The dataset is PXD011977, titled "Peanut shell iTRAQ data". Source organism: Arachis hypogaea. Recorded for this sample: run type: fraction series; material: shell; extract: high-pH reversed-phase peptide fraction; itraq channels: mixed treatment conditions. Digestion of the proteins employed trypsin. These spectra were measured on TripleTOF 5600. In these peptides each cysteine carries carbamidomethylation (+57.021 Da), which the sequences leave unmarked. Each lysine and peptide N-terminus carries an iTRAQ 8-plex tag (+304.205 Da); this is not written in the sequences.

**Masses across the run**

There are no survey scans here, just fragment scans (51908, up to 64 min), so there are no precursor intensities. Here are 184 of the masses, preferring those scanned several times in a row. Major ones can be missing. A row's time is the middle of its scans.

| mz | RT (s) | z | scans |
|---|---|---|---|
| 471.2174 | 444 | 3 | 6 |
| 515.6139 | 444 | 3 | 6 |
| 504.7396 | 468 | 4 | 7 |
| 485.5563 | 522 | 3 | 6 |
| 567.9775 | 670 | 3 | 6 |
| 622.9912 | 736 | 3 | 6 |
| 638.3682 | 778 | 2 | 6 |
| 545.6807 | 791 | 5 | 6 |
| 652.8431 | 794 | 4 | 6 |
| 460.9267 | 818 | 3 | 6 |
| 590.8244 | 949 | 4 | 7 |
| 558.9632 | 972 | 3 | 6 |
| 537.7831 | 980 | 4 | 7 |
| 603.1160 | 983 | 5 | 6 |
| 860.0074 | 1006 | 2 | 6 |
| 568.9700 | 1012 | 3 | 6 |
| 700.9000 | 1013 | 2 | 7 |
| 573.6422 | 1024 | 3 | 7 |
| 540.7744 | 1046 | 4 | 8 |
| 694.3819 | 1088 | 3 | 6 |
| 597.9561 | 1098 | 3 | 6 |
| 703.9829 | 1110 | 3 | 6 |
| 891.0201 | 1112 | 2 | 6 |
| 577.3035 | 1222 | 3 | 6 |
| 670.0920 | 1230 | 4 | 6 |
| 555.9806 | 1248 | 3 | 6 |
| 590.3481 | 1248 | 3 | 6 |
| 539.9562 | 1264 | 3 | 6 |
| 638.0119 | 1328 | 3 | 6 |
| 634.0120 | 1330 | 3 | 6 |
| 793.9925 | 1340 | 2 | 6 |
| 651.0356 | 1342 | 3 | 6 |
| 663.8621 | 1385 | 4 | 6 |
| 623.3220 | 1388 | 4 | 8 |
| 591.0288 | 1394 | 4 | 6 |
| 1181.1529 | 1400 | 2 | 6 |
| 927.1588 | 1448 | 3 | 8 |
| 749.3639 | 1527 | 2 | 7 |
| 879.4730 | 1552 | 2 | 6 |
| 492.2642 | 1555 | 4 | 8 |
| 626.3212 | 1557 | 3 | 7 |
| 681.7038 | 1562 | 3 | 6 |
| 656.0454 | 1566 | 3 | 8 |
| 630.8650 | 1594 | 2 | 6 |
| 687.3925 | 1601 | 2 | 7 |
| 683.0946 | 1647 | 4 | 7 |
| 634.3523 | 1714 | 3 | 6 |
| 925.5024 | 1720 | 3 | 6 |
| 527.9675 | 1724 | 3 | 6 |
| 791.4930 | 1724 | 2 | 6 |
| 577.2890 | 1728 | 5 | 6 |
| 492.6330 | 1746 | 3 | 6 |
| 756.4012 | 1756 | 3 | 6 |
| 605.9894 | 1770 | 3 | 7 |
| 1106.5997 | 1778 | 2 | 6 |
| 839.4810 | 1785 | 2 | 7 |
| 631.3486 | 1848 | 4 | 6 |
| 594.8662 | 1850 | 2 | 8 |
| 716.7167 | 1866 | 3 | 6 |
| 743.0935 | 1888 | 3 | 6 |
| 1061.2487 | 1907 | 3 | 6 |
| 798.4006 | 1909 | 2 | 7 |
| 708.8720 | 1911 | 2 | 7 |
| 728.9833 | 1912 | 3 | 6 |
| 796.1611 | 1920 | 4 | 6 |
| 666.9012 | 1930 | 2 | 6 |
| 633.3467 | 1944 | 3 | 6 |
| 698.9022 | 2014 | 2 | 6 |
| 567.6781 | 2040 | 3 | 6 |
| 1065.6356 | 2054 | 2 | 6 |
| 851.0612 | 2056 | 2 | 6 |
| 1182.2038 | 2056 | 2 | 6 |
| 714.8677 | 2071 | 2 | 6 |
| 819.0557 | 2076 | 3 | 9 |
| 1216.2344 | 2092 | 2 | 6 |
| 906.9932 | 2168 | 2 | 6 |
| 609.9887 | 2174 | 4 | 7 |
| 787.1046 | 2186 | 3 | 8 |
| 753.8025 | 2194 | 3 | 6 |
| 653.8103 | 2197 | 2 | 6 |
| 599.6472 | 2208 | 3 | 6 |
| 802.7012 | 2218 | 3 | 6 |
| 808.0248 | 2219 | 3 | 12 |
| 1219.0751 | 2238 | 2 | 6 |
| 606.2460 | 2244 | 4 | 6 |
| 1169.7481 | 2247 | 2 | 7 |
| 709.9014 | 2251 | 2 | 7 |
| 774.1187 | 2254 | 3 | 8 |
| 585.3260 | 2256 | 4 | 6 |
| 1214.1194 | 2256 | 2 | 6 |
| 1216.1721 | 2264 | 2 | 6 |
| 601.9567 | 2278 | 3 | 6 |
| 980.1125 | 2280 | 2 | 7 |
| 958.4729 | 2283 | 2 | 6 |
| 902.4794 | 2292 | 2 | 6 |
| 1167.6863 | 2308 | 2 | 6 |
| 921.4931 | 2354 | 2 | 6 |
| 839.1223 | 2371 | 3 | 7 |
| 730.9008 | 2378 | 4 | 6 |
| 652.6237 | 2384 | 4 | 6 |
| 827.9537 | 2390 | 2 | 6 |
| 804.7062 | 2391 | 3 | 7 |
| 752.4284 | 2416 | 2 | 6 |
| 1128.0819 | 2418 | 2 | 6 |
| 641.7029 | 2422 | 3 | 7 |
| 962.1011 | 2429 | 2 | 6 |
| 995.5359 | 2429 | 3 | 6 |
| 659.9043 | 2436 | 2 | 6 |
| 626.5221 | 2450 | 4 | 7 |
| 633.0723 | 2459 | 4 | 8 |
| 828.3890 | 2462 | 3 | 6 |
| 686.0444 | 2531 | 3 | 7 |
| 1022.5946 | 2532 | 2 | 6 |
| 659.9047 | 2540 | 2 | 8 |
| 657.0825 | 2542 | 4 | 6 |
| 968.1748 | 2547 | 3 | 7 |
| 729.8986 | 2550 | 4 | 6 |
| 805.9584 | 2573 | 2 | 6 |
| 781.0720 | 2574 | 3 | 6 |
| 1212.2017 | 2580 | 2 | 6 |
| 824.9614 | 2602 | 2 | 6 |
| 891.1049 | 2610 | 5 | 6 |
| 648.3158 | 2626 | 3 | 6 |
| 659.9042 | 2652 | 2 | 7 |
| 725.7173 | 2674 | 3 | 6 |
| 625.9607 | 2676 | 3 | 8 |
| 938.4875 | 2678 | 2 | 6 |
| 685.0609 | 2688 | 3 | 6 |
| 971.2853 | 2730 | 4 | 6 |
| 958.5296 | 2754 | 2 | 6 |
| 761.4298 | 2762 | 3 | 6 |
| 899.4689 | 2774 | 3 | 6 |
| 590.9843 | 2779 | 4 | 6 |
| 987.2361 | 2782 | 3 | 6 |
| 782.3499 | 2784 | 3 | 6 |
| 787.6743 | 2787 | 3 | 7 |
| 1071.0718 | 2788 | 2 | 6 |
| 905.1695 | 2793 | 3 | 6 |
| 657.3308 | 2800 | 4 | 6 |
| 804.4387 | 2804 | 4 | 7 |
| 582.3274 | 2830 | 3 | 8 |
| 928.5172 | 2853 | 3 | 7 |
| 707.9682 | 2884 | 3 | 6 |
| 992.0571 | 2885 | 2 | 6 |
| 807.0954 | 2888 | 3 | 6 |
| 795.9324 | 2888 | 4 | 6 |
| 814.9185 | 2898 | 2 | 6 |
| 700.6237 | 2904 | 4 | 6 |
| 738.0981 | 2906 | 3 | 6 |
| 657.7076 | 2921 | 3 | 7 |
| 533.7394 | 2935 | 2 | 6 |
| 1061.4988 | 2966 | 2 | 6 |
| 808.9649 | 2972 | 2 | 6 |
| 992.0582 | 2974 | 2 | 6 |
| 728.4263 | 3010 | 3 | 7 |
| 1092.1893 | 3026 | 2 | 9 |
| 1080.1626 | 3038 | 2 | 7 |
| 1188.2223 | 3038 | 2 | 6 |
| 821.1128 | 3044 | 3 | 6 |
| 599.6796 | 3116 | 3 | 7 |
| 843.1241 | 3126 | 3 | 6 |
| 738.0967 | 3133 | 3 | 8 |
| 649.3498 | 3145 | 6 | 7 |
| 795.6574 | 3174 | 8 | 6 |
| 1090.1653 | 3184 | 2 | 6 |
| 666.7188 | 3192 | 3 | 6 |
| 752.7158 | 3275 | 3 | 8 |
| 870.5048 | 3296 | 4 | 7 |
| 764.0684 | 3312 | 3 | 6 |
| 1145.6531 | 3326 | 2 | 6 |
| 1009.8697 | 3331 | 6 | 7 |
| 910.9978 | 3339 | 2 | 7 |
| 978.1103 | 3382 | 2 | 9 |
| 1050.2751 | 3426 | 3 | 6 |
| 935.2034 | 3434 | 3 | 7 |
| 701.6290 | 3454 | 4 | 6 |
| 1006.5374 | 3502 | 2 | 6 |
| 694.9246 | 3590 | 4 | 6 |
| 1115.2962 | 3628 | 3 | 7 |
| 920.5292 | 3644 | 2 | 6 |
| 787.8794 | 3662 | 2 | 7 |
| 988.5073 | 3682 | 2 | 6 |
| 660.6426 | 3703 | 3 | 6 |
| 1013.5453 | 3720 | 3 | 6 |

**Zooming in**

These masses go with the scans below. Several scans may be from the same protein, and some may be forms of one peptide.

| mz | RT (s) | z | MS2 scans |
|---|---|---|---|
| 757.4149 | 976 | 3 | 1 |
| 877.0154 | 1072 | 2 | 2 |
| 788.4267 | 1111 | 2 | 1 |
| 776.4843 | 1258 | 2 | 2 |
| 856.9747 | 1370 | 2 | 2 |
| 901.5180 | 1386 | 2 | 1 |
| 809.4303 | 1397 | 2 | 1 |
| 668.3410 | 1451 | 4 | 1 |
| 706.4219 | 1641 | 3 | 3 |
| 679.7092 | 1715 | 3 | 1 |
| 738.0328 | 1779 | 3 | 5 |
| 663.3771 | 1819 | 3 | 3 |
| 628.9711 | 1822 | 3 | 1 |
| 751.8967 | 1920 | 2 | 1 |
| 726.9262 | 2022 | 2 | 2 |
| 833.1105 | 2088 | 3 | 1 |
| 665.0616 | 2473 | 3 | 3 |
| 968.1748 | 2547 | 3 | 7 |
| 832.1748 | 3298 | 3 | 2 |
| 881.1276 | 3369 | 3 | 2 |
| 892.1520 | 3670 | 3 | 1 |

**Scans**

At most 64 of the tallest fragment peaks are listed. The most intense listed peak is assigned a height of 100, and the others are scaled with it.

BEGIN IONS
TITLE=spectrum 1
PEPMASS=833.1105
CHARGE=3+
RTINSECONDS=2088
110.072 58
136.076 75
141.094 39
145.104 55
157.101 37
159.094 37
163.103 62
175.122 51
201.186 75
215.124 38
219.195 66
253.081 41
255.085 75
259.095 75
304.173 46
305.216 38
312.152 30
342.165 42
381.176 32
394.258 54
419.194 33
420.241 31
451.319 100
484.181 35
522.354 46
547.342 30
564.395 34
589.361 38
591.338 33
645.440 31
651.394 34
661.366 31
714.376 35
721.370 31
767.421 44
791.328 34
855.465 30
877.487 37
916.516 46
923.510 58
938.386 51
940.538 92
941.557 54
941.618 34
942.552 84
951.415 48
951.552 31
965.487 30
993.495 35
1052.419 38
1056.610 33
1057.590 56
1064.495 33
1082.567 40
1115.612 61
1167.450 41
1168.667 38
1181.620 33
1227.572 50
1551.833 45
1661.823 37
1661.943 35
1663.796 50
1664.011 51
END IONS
ID: DNSSDQIYVFFPEEAK
P(correct): 90%
Protein: DNA-directed RNA polymerases II and IV subunit 5A (Ahy_A01g004814, A0A445EX77)
Ions assigned: 136.076 [Y immonium], 420.241 [b1], 451.319 [y1], 522.354 [y2], 651.394 [y3], 877.487 [y5], 951.415 [b6], 1064.495 [b7], 1227.572 [b8]

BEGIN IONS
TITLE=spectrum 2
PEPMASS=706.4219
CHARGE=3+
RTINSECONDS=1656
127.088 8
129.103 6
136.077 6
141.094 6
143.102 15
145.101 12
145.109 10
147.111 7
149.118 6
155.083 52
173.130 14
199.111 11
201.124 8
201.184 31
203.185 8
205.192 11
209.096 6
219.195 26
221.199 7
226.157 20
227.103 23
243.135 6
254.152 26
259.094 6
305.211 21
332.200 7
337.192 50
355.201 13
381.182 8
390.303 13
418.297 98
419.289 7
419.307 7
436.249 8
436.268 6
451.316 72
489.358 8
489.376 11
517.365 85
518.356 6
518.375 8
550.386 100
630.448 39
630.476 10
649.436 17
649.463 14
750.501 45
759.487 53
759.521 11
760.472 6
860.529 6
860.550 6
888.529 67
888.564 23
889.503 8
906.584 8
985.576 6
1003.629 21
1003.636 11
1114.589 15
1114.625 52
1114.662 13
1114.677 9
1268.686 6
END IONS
ID: LVLEEPEPGVTVVK
P(correct): 99%
Protein: Activator of Hsp90 ATPase AHSA1-like N-terminal domain-containing protein (Ahy_A06g026620, A0A445CL31)
Ions assigned: 201.124 [int. VT], 227.103 [int. EP], 243.135 [int. LE], 305.211 [cleaved tag], 390.303 [a1], 418.297 [b1], 451.316 [y1], 489.376 [a2], 517.365 [b2], 550.386 [y2], 630.448 [b3], 649.463 [y3], 750.501 [y4], 759.487 [b4], 888.529 [b5], 888.564 [y6-H2O], 906.584 [y6], 985.576 [b6], 1003.636 [y7], 1114.625 [b7], 1114.677 [y8-H2O], 1268.686 [b9]

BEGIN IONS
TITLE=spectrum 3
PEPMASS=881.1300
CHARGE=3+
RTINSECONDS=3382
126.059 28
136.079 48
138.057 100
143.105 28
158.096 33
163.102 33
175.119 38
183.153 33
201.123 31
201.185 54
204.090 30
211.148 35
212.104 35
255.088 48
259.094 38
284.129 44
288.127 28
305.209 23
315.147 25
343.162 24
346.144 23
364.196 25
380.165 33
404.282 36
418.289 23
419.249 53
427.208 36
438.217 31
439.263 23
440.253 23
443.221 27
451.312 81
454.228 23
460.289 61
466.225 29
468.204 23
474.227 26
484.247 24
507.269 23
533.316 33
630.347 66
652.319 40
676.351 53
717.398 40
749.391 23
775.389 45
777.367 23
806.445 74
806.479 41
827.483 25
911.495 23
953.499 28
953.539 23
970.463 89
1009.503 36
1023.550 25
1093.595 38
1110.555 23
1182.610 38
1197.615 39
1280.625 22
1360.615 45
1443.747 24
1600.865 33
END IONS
ID: IDTTAFGTAVENFYMTDAITR
P(correct): 99%
Protein: NADH dehydrogenase [ubiquinone] iron-sulfur protein 1, mitochondrial (Ahy_A03g011295, A0A445DQB8)
Ions assigned: 175.119 [y1], 305.209 [cleaved tag], 418.289 [b1], 460.289 [y4], 533.316 [b2], 676.351 [y6], 717.398 [b4-H2O], 806.445 [b5], 953.539 [b6], 970.463 [y8], 1093.595 [b8-H2O], 1182.610 [b9], 1360.615 [y11]

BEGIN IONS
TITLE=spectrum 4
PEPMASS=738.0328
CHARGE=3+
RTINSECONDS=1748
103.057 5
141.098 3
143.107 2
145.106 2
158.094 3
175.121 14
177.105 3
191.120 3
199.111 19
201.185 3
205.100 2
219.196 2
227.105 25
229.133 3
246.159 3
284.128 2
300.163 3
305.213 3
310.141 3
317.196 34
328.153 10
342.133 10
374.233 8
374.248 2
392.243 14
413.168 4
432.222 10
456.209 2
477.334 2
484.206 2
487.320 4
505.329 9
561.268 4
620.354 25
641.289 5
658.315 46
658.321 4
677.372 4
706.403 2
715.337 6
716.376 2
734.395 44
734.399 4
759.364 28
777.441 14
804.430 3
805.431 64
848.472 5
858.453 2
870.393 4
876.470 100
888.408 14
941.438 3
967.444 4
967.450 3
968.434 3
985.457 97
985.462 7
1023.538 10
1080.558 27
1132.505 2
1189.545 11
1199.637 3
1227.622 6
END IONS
ID: SIDGGAAFGFPETPEDAAR
P(correct): 99%
Protein: Phospholipase D (plda2, Q2HWT8)
Ions assigned: 158.094 [y1-NH3], 175.121 [y1], 229.133 [y2-NH3], 246.159 [y2], 300.163 [y3-NH3], 305.213 [cleaved tag], 317.196 [y3], 392.243 [b1], 413.168 [int. PEDA], 432.222 [y4], 477.334 [a2], 484.206 [int. PEDAA], 487.320 [b2-H2O], 505.329 [b2], 561.268 [y5], 620.354 [b3], 641.289 [y6-NH3], 658.315 [y6], 677.372 [b4], 706.403 [a5], 716.376 [b5-H2O], 734.399 [b5], 759.364 [y7], 777.441 [a6], 805.431 [b6], 848.472 [a7], 858.453 [b7-H2O], 870.393 [y8-H2O], 876.470 [b7], 888.408 [y8], 967.450 [y9-H2O], 968.434 [y9-NH3], 985.457 [y9], 1023.538 [b8], 1080.558 [b9], 1132.505 [y10], 1189.545 [y11], 1199.637 [a10], 1227.622 [b10]

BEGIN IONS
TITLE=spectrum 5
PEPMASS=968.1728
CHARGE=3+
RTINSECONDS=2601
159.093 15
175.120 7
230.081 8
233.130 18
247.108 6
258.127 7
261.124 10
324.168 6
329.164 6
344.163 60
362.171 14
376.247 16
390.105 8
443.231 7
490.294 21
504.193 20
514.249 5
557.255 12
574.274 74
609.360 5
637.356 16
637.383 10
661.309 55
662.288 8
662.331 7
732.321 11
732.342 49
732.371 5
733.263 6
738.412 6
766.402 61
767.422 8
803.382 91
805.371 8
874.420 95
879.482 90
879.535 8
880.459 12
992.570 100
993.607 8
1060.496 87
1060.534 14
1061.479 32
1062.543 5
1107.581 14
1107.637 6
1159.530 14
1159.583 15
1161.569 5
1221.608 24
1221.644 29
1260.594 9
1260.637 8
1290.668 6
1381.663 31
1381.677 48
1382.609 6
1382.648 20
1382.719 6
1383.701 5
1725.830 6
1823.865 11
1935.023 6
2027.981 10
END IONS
ID: no confident match

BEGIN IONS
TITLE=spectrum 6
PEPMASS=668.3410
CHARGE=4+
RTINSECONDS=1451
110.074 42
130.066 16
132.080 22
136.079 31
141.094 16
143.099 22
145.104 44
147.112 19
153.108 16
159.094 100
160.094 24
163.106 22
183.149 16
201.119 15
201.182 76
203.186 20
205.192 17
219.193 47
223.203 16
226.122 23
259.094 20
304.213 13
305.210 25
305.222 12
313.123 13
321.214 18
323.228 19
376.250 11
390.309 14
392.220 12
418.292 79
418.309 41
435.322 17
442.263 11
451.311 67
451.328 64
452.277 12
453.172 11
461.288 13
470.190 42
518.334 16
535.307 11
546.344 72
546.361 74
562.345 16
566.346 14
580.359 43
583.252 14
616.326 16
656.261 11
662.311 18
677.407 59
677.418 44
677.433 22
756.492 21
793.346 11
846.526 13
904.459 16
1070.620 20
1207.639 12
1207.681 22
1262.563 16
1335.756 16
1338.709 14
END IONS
ID: LQPIEGAGHMPQEDWPEK
P(correct): 99%
Protein: Haloalkane dehalogenase (Ahy_B09g094671, A0A444XC47)
Ions assigned: 110.074 [H immonium], 159.094 [W immonium], 390.309 [a1], 418.292 [b1], 451.311 [y1], 470.190 [int. PQED], 546.361 [b2], 562.345 [y2-H2O], 580.359 [y2], 677.418 [y3], 756.492 [b4], 904.459 [b14^2+], 1070.620 [b8], 1207.681 [b9], 1338.709 [b10]

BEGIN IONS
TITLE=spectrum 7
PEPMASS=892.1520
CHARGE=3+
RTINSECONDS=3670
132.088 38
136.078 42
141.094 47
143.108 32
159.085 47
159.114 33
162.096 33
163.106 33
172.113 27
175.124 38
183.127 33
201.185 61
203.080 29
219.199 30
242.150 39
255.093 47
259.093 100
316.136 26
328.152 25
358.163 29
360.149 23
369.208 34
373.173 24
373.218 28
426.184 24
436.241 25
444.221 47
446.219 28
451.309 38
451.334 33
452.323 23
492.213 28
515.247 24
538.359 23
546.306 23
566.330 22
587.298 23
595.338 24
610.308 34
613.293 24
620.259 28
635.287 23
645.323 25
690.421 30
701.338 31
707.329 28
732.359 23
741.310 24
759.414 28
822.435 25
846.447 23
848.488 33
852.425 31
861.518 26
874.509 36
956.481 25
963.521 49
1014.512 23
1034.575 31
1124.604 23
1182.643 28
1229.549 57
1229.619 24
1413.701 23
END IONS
ID: unknown

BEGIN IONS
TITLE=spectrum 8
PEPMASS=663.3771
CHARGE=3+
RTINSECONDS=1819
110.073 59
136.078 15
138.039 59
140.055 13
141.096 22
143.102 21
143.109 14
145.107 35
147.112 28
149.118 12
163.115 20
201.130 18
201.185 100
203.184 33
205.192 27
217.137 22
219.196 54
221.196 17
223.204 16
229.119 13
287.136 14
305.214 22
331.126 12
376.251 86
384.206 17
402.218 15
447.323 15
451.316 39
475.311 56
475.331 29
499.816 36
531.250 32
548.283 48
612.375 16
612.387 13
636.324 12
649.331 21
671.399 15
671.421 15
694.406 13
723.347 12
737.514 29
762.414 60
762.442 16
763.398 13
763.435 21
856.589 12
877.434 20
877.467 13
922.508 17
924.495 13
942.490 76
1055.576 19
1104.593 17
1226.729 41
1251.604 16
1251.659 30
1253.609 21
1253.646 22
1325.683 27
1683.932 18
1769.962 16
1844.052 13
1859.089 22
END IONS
ID: KFNIDLTPFRE
P(correct): 99%
Protein: 3-deoxy-8-phosphooctulonate synthase (Ahy_A04g017877, A0A445DCB5)
Ions assigned: 287.136 [y2-NH3], 305.214 [cleaved tag], 499.816 [b3^2+], 548.283 [y4], 649.331 [y5], 737.514 [b1], 762.414 [y6], 856.589 [a2], 877.434 [y7], 1226.729 [b5]

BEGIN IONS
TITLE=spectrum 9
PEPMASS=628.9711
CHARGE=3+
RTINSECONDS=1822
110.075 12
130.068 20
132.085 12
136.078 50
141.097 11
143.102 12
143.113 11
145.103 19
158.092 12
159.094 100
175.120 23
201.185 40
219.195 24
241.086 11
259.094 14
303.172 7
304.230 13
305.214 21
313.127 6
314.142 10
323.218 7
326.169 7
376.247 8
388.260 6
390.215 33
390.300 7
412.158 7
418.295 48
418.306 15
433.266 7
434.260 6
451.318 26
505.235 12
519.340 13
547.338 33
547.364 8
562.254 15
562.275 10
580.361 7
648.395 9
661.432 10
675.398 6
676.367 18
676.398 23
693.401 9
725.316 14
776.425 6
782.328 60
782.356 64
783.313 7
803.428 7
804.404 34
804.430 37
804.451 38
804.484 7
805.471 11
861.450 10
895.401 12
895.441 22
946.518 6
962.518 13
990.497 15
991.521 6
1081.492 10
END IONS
ID: LEEQWLGYGDSQR
P(correct): 99%
Protein: Uncharacterized protein (Ahy_A04g018106, A0A445DCW0)
Ions assigned: 136.078 [Y immonium], 158.092 [y1-NH3], 159.094 [W immonium], 175.120 [y1], 303.172 [y2], 390.215 [y3], 390.300 [a1], 418.295 [b1], 505.235 [y4], 519.340 [a2], 547.338 [b2], 562.254 [y5], 648.395 [a3], 725.316 [y6], 782.356 [y7], 804.430 [b4], 895.441 [y8], 1081.492 [y9]

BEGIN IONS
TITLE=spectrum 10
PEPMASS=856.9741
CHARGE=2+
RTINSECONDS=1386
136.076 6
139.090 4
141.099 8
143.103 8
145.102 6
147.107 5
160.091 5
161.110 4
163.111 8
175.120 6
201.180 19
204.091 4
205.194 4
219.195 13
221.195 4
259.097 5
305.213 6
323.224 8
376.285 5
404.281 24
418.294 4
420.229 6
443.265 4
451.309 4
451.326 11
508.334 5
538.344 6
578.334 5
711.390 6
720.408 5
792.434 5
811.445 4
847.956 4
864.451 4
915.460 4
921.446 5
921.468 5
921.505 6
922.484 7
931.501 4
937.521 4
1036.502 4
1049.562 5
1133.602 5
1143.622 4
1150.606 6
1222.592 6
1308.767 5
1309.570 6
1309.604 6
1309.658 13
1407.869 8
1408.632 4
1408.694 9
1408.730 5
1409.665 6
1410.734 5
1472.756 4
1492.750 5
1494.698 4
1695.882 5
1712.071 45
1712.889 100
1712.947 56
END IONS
ID: VSSVDGEAYVNIR
P(correct): 99%
Protein: Activator of Hsp90 ATPase AHSA1-like N-terminal domain-containing protein (Ahy_A06g026620, A0A445CL31)
Ions assigned: 136.076 [Y immonium], 175.120 [y1], 305.213 [cleaved tag], 376.285 [a1], 404.281 [b1], 578.334 [b3], 792.434 [b5], 847.956 [precursor-H2O^2+], 864.451 [y7], 921.468 [y8], 1036.502 [y9], 1049.562 [b8], 1222.592 [y11], 1309.658 [y12], 1408.694 [b11-NH3]

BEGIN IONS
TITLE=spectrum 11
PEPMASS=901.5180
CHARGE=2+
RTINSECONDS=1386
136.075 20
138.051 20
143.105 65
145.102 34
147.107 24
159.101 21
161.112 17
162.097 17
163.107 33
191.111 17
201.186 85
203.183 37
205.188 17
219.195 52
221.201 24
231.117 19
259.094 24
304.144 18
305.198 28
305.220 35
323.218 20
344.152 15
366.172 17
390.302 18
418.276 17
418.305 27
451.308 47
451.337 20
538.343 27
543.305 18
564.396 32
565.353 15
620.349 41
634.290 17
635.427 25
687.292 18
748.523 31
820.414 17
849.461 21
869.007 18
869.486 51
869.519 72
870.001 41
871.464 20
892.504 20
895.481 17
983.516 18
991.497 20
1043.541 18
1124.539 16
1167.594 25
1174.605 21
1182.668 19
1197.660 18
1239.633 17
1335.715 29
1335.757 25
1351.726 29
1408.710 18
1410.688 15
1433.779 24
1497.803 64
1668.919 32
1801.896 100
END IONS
ID: LSDAESM(ox)IALK
P(correct): 90%
Protein: NADH dehydrogenase [ubiquinone] iron-sulfur protein 1, mitochondrial (Ahy_A03g011295, A0A445DQB8)
Ions assigned: 390.302 [a1], 564.396 [y2], 620.349 [b3], 635.427 [y3], 748.523 [y4], 892.504 [precursor-H2O^2+], 1167.594 [b8], 1182.668 [y8], 1351.726 [b10]

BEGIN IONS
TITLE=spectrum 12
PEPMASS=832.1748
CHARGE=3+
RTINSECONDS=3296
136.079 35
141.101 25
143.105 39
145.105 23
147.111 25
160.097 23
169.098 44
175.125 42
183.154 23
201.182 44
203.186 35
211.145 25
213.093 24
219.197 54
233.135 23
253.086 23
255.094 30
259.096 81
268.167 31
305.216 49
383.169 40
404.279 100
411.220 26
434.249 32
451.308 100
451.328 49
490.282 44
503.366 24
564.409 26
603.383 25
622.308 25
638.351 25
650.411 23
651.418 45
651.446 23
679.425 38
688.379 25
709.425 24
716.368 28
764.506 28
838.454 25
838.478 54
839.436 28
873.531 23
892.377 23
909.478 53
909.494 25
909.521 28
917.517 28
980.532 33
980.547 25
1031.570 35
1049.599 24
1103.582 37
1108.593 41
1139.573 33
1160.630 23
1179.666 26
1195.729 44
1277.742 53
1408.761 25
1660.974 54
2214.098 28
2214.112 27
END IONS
ID: SFGLEAAQVAEPILLSIK
P(correct): 90%
Protein: WPP domain-containing protein (Ahy_B02g059146, A0A445AG80)
Ions assigned: 564.409 [y2], 651.446 [y3], 709.425 [b4], 764.506 [y4], 838.454 [b5], 909.494 [b6], 980.532 [b7], 1108.593 [b8]

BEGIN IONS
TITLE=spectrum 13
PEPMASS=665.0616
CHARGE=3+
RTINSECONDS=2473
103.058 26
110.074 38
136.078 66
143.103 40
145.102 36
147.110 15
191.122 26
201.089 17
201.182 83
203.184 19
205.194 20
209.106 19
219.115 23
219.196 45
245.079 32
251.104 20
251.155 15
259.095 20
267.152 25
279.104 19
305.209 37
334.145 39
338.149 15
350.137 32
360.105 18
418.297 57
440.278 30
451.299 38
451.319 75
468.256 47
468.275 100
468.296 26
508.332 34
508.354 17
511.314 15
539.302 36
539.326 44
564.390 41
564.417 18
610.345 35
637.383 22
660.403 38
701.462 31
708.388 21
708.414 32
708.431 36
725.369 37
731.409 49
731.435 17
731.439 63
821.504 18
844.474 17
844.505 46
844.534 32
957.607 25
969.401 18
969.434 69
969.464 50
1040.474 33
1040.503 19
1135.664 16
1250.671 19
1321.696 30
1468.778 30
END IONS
ID: IQNAILNTIAEGK
P(correct): 99%
Protein: Isocitrate dehydrogenase [NAD] catalytic subunit 5 (Ahy_A09g046387, A0A445BPN2)
Ions assigned: 418.297 [b1], 451.319 [y1], 637.383 [y3], 660.403 [b3], 708.414 [y4], 731.435 [b4], 821.504 [y5], 957.607 [b6]

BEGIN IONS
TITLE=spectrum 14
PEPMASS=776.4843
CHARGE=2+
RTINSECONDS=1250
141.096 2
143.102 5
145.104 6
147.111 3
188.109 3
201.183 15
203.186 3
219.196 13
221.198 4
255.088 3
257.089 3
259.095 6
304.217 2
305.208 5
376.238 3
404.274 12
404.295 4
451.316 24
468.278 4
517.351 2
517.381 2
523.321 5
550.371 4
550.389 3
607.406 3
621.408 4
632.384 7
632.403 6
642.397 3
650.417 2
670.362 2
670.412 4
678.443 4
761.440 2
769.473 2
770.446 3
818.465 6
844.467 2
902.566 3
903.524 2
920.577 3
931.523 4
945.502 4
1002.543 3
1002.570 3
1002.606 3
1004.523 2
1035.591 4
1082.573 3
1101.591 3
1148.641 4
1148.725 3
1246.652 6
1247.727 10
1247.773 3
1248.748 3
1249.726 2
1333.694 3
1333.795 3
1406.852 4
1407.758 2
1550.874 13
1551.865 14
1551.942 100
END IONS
ID: VLDEGIAVK
P(correct): 99%
Protein: Uncharacterized protein (Ahy_B01g055664, A0A445AWT5)
Ions assigned: 305.208 [cleaved tag], 404.274 [b1], 451.316 [y1], 550.389 [y2], 621.408 [y3], 632.384 [b3], 761.440 [b4], 818.465 [b5], 902.566 [y6-H2O], 903.524 [y6-NH3], 920.577 [y6], 931.523 [b6], 1002.570 [b7], 1035.591 [y7], 1551.942 [precursor]

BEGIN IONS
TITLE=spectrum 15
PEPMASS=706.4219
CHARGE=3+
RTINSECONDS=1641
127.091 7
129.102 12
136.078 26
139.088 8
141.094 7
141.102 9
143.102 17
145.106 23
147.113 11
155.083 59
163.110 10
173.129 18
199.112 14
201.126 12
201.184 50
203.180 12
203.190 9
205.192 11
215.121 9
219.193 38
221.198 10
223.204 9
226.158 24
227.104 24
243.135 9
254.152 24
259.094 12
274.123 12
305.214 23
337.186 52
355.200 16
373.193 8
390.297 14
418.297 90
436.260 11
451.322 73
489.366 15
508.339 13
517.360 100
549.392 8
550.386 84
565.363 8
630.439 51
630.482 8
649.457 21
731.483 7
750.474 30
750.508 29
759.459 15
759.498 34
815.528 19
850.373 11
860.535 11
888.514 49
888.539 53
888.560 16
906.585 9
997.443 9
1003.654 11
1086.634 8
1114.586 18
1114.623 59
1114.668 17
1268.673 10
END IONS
Same precursor as scan 2 and at about the same time. Shared peaks include that scan's b5, b7, y1, y2, y3, y4, y6 and y7.
ID: LVLEEPEPGVTVVK
P(correct): 99%
Protein: Activator of Hsp90 ATPase AHSA1-like N-terminal domain-containing protein (Ahy_A06g026620, A0A445CL31)
Ions assigned: 155.083 [int. PG], 227.104 [int. EP], 243.135 [int. LE], 254.152 [int. PGV], 259.094 [int. EE], 305.214 [cleaved tag], 355.200 [int. PGVT], 390.297 [a1], 418.297 [b1], 451.322 [y1], 489.366 [a2], 517.360 [b2], 550.386 [y2], 630.439 [b3], 649.457 [y3], 750.508 [y4], 759.498 [b4], 860.535 [a5], 888.539 [b5], 906.585 [y6], 1003.654 [y7], 1086.634 [a7], 1114.623 [b7], 1114.668 [y8-H2O]

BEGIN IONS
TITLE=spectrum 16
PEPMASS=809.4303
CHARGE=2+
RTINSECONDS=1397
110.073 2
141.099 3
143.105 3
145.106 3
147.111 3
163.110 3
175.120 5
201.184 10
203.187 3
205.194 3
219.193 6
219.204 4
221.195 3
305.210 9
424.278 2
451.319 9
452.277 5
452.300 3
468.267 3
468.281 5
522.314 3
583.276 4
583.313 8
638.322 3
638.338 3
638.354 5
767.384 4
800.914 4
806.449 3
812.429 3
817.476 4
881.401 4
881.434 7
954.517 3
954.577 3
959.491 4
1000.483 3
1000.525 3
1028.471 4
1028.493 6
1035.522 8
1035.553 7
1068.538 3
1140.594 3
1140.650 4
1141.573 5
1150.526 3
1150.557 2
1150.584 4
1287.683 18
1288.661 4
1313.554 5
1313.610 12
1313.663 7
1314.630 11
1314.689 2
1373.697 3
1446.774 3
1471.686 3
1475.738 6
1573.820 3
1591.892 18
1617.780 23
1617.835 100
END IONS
ID: YDTQFHSLFR
P(correct): 90%
Protein: Phospholipase D (plda2, Q2HWT8)
Ions assigned: 110.073 [H immonium], 175.120 [y1], 468.281 [b1], 522.314 [y4], 583.276 [b7-H2O^2+], 583.313 [b2], 800.914 [precursor-NH3^2+], 806.449 [y6], 812.429 [b4], 959.491 [b5], 1035.522 [y8], 1150.557 [y9]

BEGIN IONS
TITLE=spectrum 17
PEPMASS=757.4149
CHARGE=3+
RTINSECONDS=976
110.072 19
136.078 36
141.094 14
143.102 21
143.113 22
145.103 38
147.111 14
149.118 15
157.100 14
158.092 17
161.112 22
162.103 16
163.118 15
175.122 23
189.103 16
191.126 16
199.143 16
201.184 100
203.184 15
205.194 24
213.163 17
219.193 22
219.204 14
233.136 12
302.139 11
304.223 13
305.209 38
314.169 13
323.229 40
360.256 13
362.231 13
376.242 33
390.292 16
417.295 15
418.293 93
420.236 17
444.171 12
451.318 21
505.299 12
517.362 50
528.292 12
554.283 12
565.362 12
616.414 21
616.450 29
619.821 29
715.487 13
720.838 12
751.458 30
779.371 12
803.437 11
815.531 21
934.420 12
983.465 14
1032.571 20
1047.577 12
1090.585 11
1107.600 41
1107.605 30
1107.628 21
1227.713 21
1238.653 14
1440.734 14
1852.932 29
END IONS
ID: IVVVDSDMPSGDSGKR
P(correct): 90%
Protein: Phospholipase D (plda2, Q2HWT8)
Ions assigned: 158.092 [y1-NH3], 175.122 [y1], 314.169 [int. VVD], 376.242 [y4^2+], 418.293 [b1], 444.171 [int. PSGDS], 517.362 [b2], 619.821 [y9^2+], 1032.571 [b7], 1090.585 [y8-NH3], 1107.605 [y8], 1238.653 [y9], 1440.734 [y11], 1852.932 [y15]

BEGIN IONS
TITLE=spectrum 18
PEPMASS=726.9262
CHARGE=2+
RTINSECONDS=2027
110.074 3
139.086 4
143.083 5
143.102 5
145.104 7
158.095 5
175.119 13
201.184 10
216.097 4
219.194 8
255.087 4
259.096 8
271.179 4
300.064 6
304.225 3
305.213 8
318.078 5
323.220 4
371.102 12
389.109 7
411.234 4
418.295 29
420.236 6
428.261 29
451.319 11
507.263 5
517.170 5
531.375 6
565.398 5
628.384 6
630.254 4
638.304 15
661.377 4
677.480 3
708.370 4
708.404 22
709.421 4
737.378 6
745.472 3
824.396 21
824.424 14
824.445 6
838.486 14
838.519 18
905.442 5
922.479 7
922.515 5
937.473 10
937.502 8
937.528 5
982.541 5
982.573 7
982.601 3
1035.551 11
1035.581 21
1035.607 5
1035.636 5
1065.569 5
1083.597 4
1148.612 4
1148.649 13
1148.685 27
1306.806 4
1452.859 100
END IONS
ID: ILVDSYVALR
P(correct): 90%
Protein: DNA replication licensing factor MCM6 (Ahy_A04g020726, A0A445DIN1)
Ions assigned: 158.095 [y1-NH3], 175.119 [y1], 271.179 [y2-NH3], 305.213 [cleaved tag], 418.295 [b1], 531.375 [b2], 708.404 [y6], 745.472 [b4], 922.515 [y8], 1035.581 [y9]

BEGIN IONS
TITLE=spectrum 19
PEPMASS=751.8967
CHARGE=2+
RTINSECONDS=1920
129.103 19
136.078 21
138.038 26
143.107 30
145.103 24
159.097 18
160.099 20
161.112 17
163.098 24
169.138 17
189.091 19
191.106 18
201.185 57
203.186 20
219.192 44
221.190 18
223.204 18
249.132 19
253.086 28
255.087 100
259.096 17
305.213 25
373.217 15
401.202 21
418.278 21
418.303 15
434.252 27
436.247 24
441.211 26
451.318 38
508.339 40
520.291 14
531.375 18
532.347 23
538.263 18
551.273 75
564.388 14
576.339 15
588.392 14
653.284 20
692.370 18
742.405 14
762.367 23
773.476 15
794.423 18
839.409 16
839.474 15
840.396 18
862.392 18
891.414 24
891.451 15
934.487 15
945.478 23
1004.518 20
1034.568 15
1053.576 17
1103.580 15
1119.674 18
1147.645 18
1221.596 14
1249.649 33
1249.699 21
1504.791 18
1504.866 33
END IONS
ID: unassigned

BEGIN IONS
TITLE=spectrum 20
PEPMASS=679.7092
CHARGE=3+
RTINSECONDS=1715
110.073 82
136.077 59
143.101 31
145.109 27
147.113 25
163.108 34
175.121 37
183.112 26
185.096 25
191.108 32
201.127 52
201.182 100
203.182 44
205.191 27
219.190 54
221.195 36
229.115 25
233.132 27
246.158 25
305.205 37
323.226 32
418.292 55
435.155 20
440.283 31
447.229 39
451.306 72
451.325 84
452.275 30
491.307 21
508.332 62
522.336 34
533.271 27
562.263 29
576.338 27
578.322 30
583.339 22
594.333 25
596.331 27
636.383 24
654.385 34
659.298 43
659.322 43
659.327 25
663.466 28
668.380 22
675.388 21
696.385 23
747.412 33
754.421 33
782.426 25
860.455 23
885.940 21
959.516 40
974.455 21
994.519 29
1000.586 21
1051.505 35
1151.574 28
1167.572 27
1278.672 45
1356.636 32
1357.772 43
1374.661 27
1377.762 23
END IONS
ID: FGSWPDGVHSLVK
P(correct): 99%
Protein: Activator of Hsp90 ATPase AHSA1-like N-terminal domain-containing protein (Ahy_A06g026620, A0A445CL31)
Ions assigned: 110.073 [H immonium], 451.325 [y1], 452.275 [b1], 522.336 [y7^2+], 578.322 [b3-H2O], 596.331 [b3], 663.466 [y3], 782.426 [b4], 1051.505 [b7], 1356.636 [b10-H2O], 1374.661 [b10]

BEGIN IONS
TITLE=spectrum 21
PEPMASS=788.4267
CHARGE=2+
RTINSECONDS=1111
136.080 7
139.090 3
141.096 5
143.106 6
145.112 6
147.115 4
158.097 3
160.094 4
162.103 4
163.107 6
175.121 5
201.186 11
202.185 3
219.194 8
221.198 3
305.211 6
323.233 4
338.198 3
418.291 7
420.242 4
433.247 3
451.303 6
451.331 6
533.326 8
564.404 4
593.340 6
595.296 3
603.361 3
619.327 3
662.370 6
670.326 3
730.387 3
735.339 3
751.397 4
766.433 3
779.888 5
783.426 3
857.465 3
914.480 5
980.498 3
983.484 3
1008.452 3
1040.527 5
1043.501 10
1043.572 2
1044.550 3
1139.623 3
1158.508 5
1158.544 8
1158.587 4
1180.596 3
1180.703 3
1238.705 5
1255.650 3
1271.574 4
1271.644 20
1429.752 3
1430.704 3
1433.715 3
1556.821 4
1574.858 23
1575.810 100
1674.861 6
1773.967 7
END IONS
ID: IDEGTYGVVYR
P(correct): 99%
Protein: cyclin-dependent kinase (Ahy_A03g010182, A0A445DLI3)
Ions assigned: 175.121 [y1], 418.291 [b1], 533.326 [b2], 593.340 [y5], 662.370 [b3], 857.465 [y7], 914.480 [y8], 983.484 [b6], 1040.527 [b7], 1043.501 [y9], 1158.544 [y10]

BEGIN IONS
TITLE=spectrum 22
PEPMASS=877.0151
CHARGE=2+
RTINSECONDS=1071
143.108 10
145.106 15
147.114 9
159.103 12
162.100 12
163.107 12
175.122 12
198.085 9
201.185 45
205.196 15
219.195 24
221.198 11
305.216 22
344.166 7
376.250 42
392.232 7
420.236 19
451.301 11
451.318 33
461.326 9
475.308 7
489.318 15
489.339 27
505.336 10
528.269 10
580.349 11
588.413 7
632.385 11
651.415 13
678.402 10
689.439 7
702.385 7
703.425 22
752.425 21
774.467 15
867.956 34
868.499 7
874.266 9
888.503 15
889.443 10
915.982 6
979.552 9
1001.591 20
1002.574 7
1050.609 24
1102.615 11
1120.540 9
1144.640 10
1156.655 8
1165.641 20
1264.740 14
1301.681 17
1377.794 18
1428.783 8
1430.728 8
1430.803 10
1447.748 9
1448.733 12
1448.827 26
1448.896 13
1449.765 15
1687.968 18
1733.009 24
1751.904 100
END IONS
ID: ALVDANLTAEK
P(correct): 99%
Protein: Heat shock 70 kDa protein (Ahy_A01g004742, A0A445EWY8)
Ions assigned: 376.250 [b1], 451.318 [y1], 489.339 [b2], 588.413 [b3], 703.425 [b4], 774.467 [b5], 868.499 [precursor-NH3^2+], 888.503 [b6], 1001.591 [b7], 1050.609 [y7], 1156.655 [b9-NH3], 1165.641 [y8], 1377.794 [y10]

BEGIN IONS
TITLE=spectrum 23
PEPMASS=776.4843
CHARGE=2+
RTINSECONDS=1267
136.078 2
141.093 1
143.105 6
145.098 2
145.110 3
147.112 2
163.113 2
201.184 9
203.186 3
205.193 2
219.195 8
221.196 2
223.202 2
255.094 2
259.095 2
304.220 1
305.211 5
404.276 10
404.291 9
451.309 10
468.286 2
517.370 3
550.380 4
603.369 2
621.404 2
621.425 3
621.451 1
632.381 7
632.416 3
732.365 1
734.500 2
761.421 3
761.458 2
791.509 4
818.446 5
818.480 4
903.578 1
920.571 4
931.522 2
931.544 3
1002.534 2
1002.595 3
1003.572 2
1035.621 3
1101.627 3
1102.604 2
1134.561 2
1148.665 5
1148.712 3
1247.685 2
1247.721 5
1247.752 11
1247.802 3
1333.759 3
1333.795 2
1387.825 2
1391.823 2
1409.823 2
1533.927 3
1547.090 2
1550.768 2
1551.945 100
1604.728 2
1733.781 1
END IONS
The same precursor as scan 14 and at about the same time. Shared peaks include that scan's b1, b3, b5, b6, y1, y2 and y6.
ID: VLDEGIAVK
P(correct): 99%
Protein: Uncharacterized protein (Ahy_B01g055664, A0A445AWT5)
Ions assigned: 305.211 [cleaved tag], 404.276 [b1], 451.309 [y1], 517.370 [b2], 550.380 [y2], 621.425 [y3], 632.381 [b3], 734.500 [y4], 761.421 [b4], 791.509 [y5], 818.446 [b5], 920.571 [y6], 931.544 [b6], 1002.595 [b7], 1101.627 [b8], 1148.665 [y8], 1551.945 [precursor]

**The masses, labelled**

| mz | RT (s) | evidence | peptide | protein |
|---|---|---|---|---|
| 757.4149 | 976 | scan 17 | IVVVDSDMPSGDSGKR | plda2 |
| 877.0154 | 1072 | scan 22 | ALVDANLTAEK | Heat shock 70 kDa protein (A0A445EWY8) |
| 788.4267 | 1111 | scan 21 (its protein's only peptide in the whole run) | IDEGTYGVVYR | cyclin-dependent kinase (A0A445DLI3) (rests on one peptide) |
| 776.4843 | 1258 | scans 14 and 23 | VLDEGIAVK | Uncharacterized protein (A0A445AWT5) |
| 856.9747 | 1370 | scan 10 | VSSVDGEAYVNIR | Activator of Hsp90 ATPase AHSA1-like N-terminal domain-containing protein (A0A445CL31) |
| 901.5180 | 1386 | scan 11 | LSDAESM(ox)IALK | NADH dehydrogenase [ubiquinone] iron-sulfur protein 1, mitochondrial (A0A445DQB8) |
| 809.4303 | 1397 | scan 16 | YDTQFHSLFR | plda2 |
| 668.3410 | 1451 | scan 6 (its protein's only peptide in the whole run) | LQPIEGAGHMPQEDWPEK | Haloalkane dehalogenase (A0A444XC47) (rests on one peptide) |
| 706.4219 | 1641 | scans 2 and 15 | LVLEEPEPGVTVVK | Activator of Hsp90 ATPase AHSA1-like N-terminal domain-containing protein (A0A445CL31) |
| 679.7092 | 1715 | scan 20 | FGSWPDGVHSLVK | Activator of Hsp90 ATPase AHSA1-like N-terminal domain-containing protein (A0A445CL31) |
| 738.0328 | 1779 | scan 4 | SIDGGAAFGFPETPEDAAR | plda2 |
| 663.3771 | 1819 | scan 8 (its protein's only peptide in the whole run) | KFNIDLTPFRE | 3-deoxy-8-phosphooctulonate synthase (A0A445DCB5) (rests on one peptide) |
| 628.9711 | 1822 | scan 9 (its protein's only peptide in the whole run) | LEEQWLGYGDSQR | Uncharacterized protein (A0A445DCW0) (rests on one peptide) |
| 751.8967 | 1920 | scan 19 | not assigned | - |
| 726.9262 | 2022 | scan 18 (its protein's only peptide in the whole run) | ILVDSYVALR | DNA replication licensing factor MCM6 (A0A445DIN1) (rests on one peptide) |
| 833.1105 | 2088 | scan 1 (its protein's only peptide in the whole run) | DNSSDQIYVFFPEEAK | DNA-directed RNA polymerases II and IV subunit 5A (A0A445EX77) (rests on one peptide) |
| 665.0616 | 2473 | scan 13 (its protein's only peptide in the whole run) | IQNAILNTIAEGK | Isocitrate dehydrogenase [NAD] catalytic subunit 5 (A0A445BPN2) (rests on one peptide) |
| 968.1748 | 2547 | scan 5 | not assigned | - |
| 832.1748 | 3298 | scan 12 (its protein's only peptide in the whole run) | SFGLEAAQVAEPILLSIK | WPP domain-containing protein (A0A445AG80) (rests on one peptide) |
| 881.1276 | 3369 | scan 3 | IDTTAFGTAVENFYMTDAITR | NADH dehydrogenase [ubiquinone] iron-sulfur protein 1, mitochondrial (A0A445DQB8) |
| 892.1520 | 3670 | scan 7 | not assigned | - |

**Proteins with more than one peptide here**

- Scans 2, 10, 15 and 20: 3 peptides of Activator of Hsp90 ATPase AHSA1-like N-terminal domain-containing protein (Ahy_A06g026620, A0A445CL31). These scans cover residues 63-75 and 292-318 of its 359 residues.
- Scans 3 and 11: 2 peptides of NADH dehydrogenase [ubiquinone] iron-sulfur protein 1, mitochondrial (Ahy_A03g011295, A0A445DQB8). These scans cover residues 385-395 and 708-728 of its 742 residues.
- Scans 4, 16 and 17: 3 peptides of Phospholipase D (plda2, Q2HWT8). These scans cover residues 333-348, 364-373 and 466-484 of its 807 residues.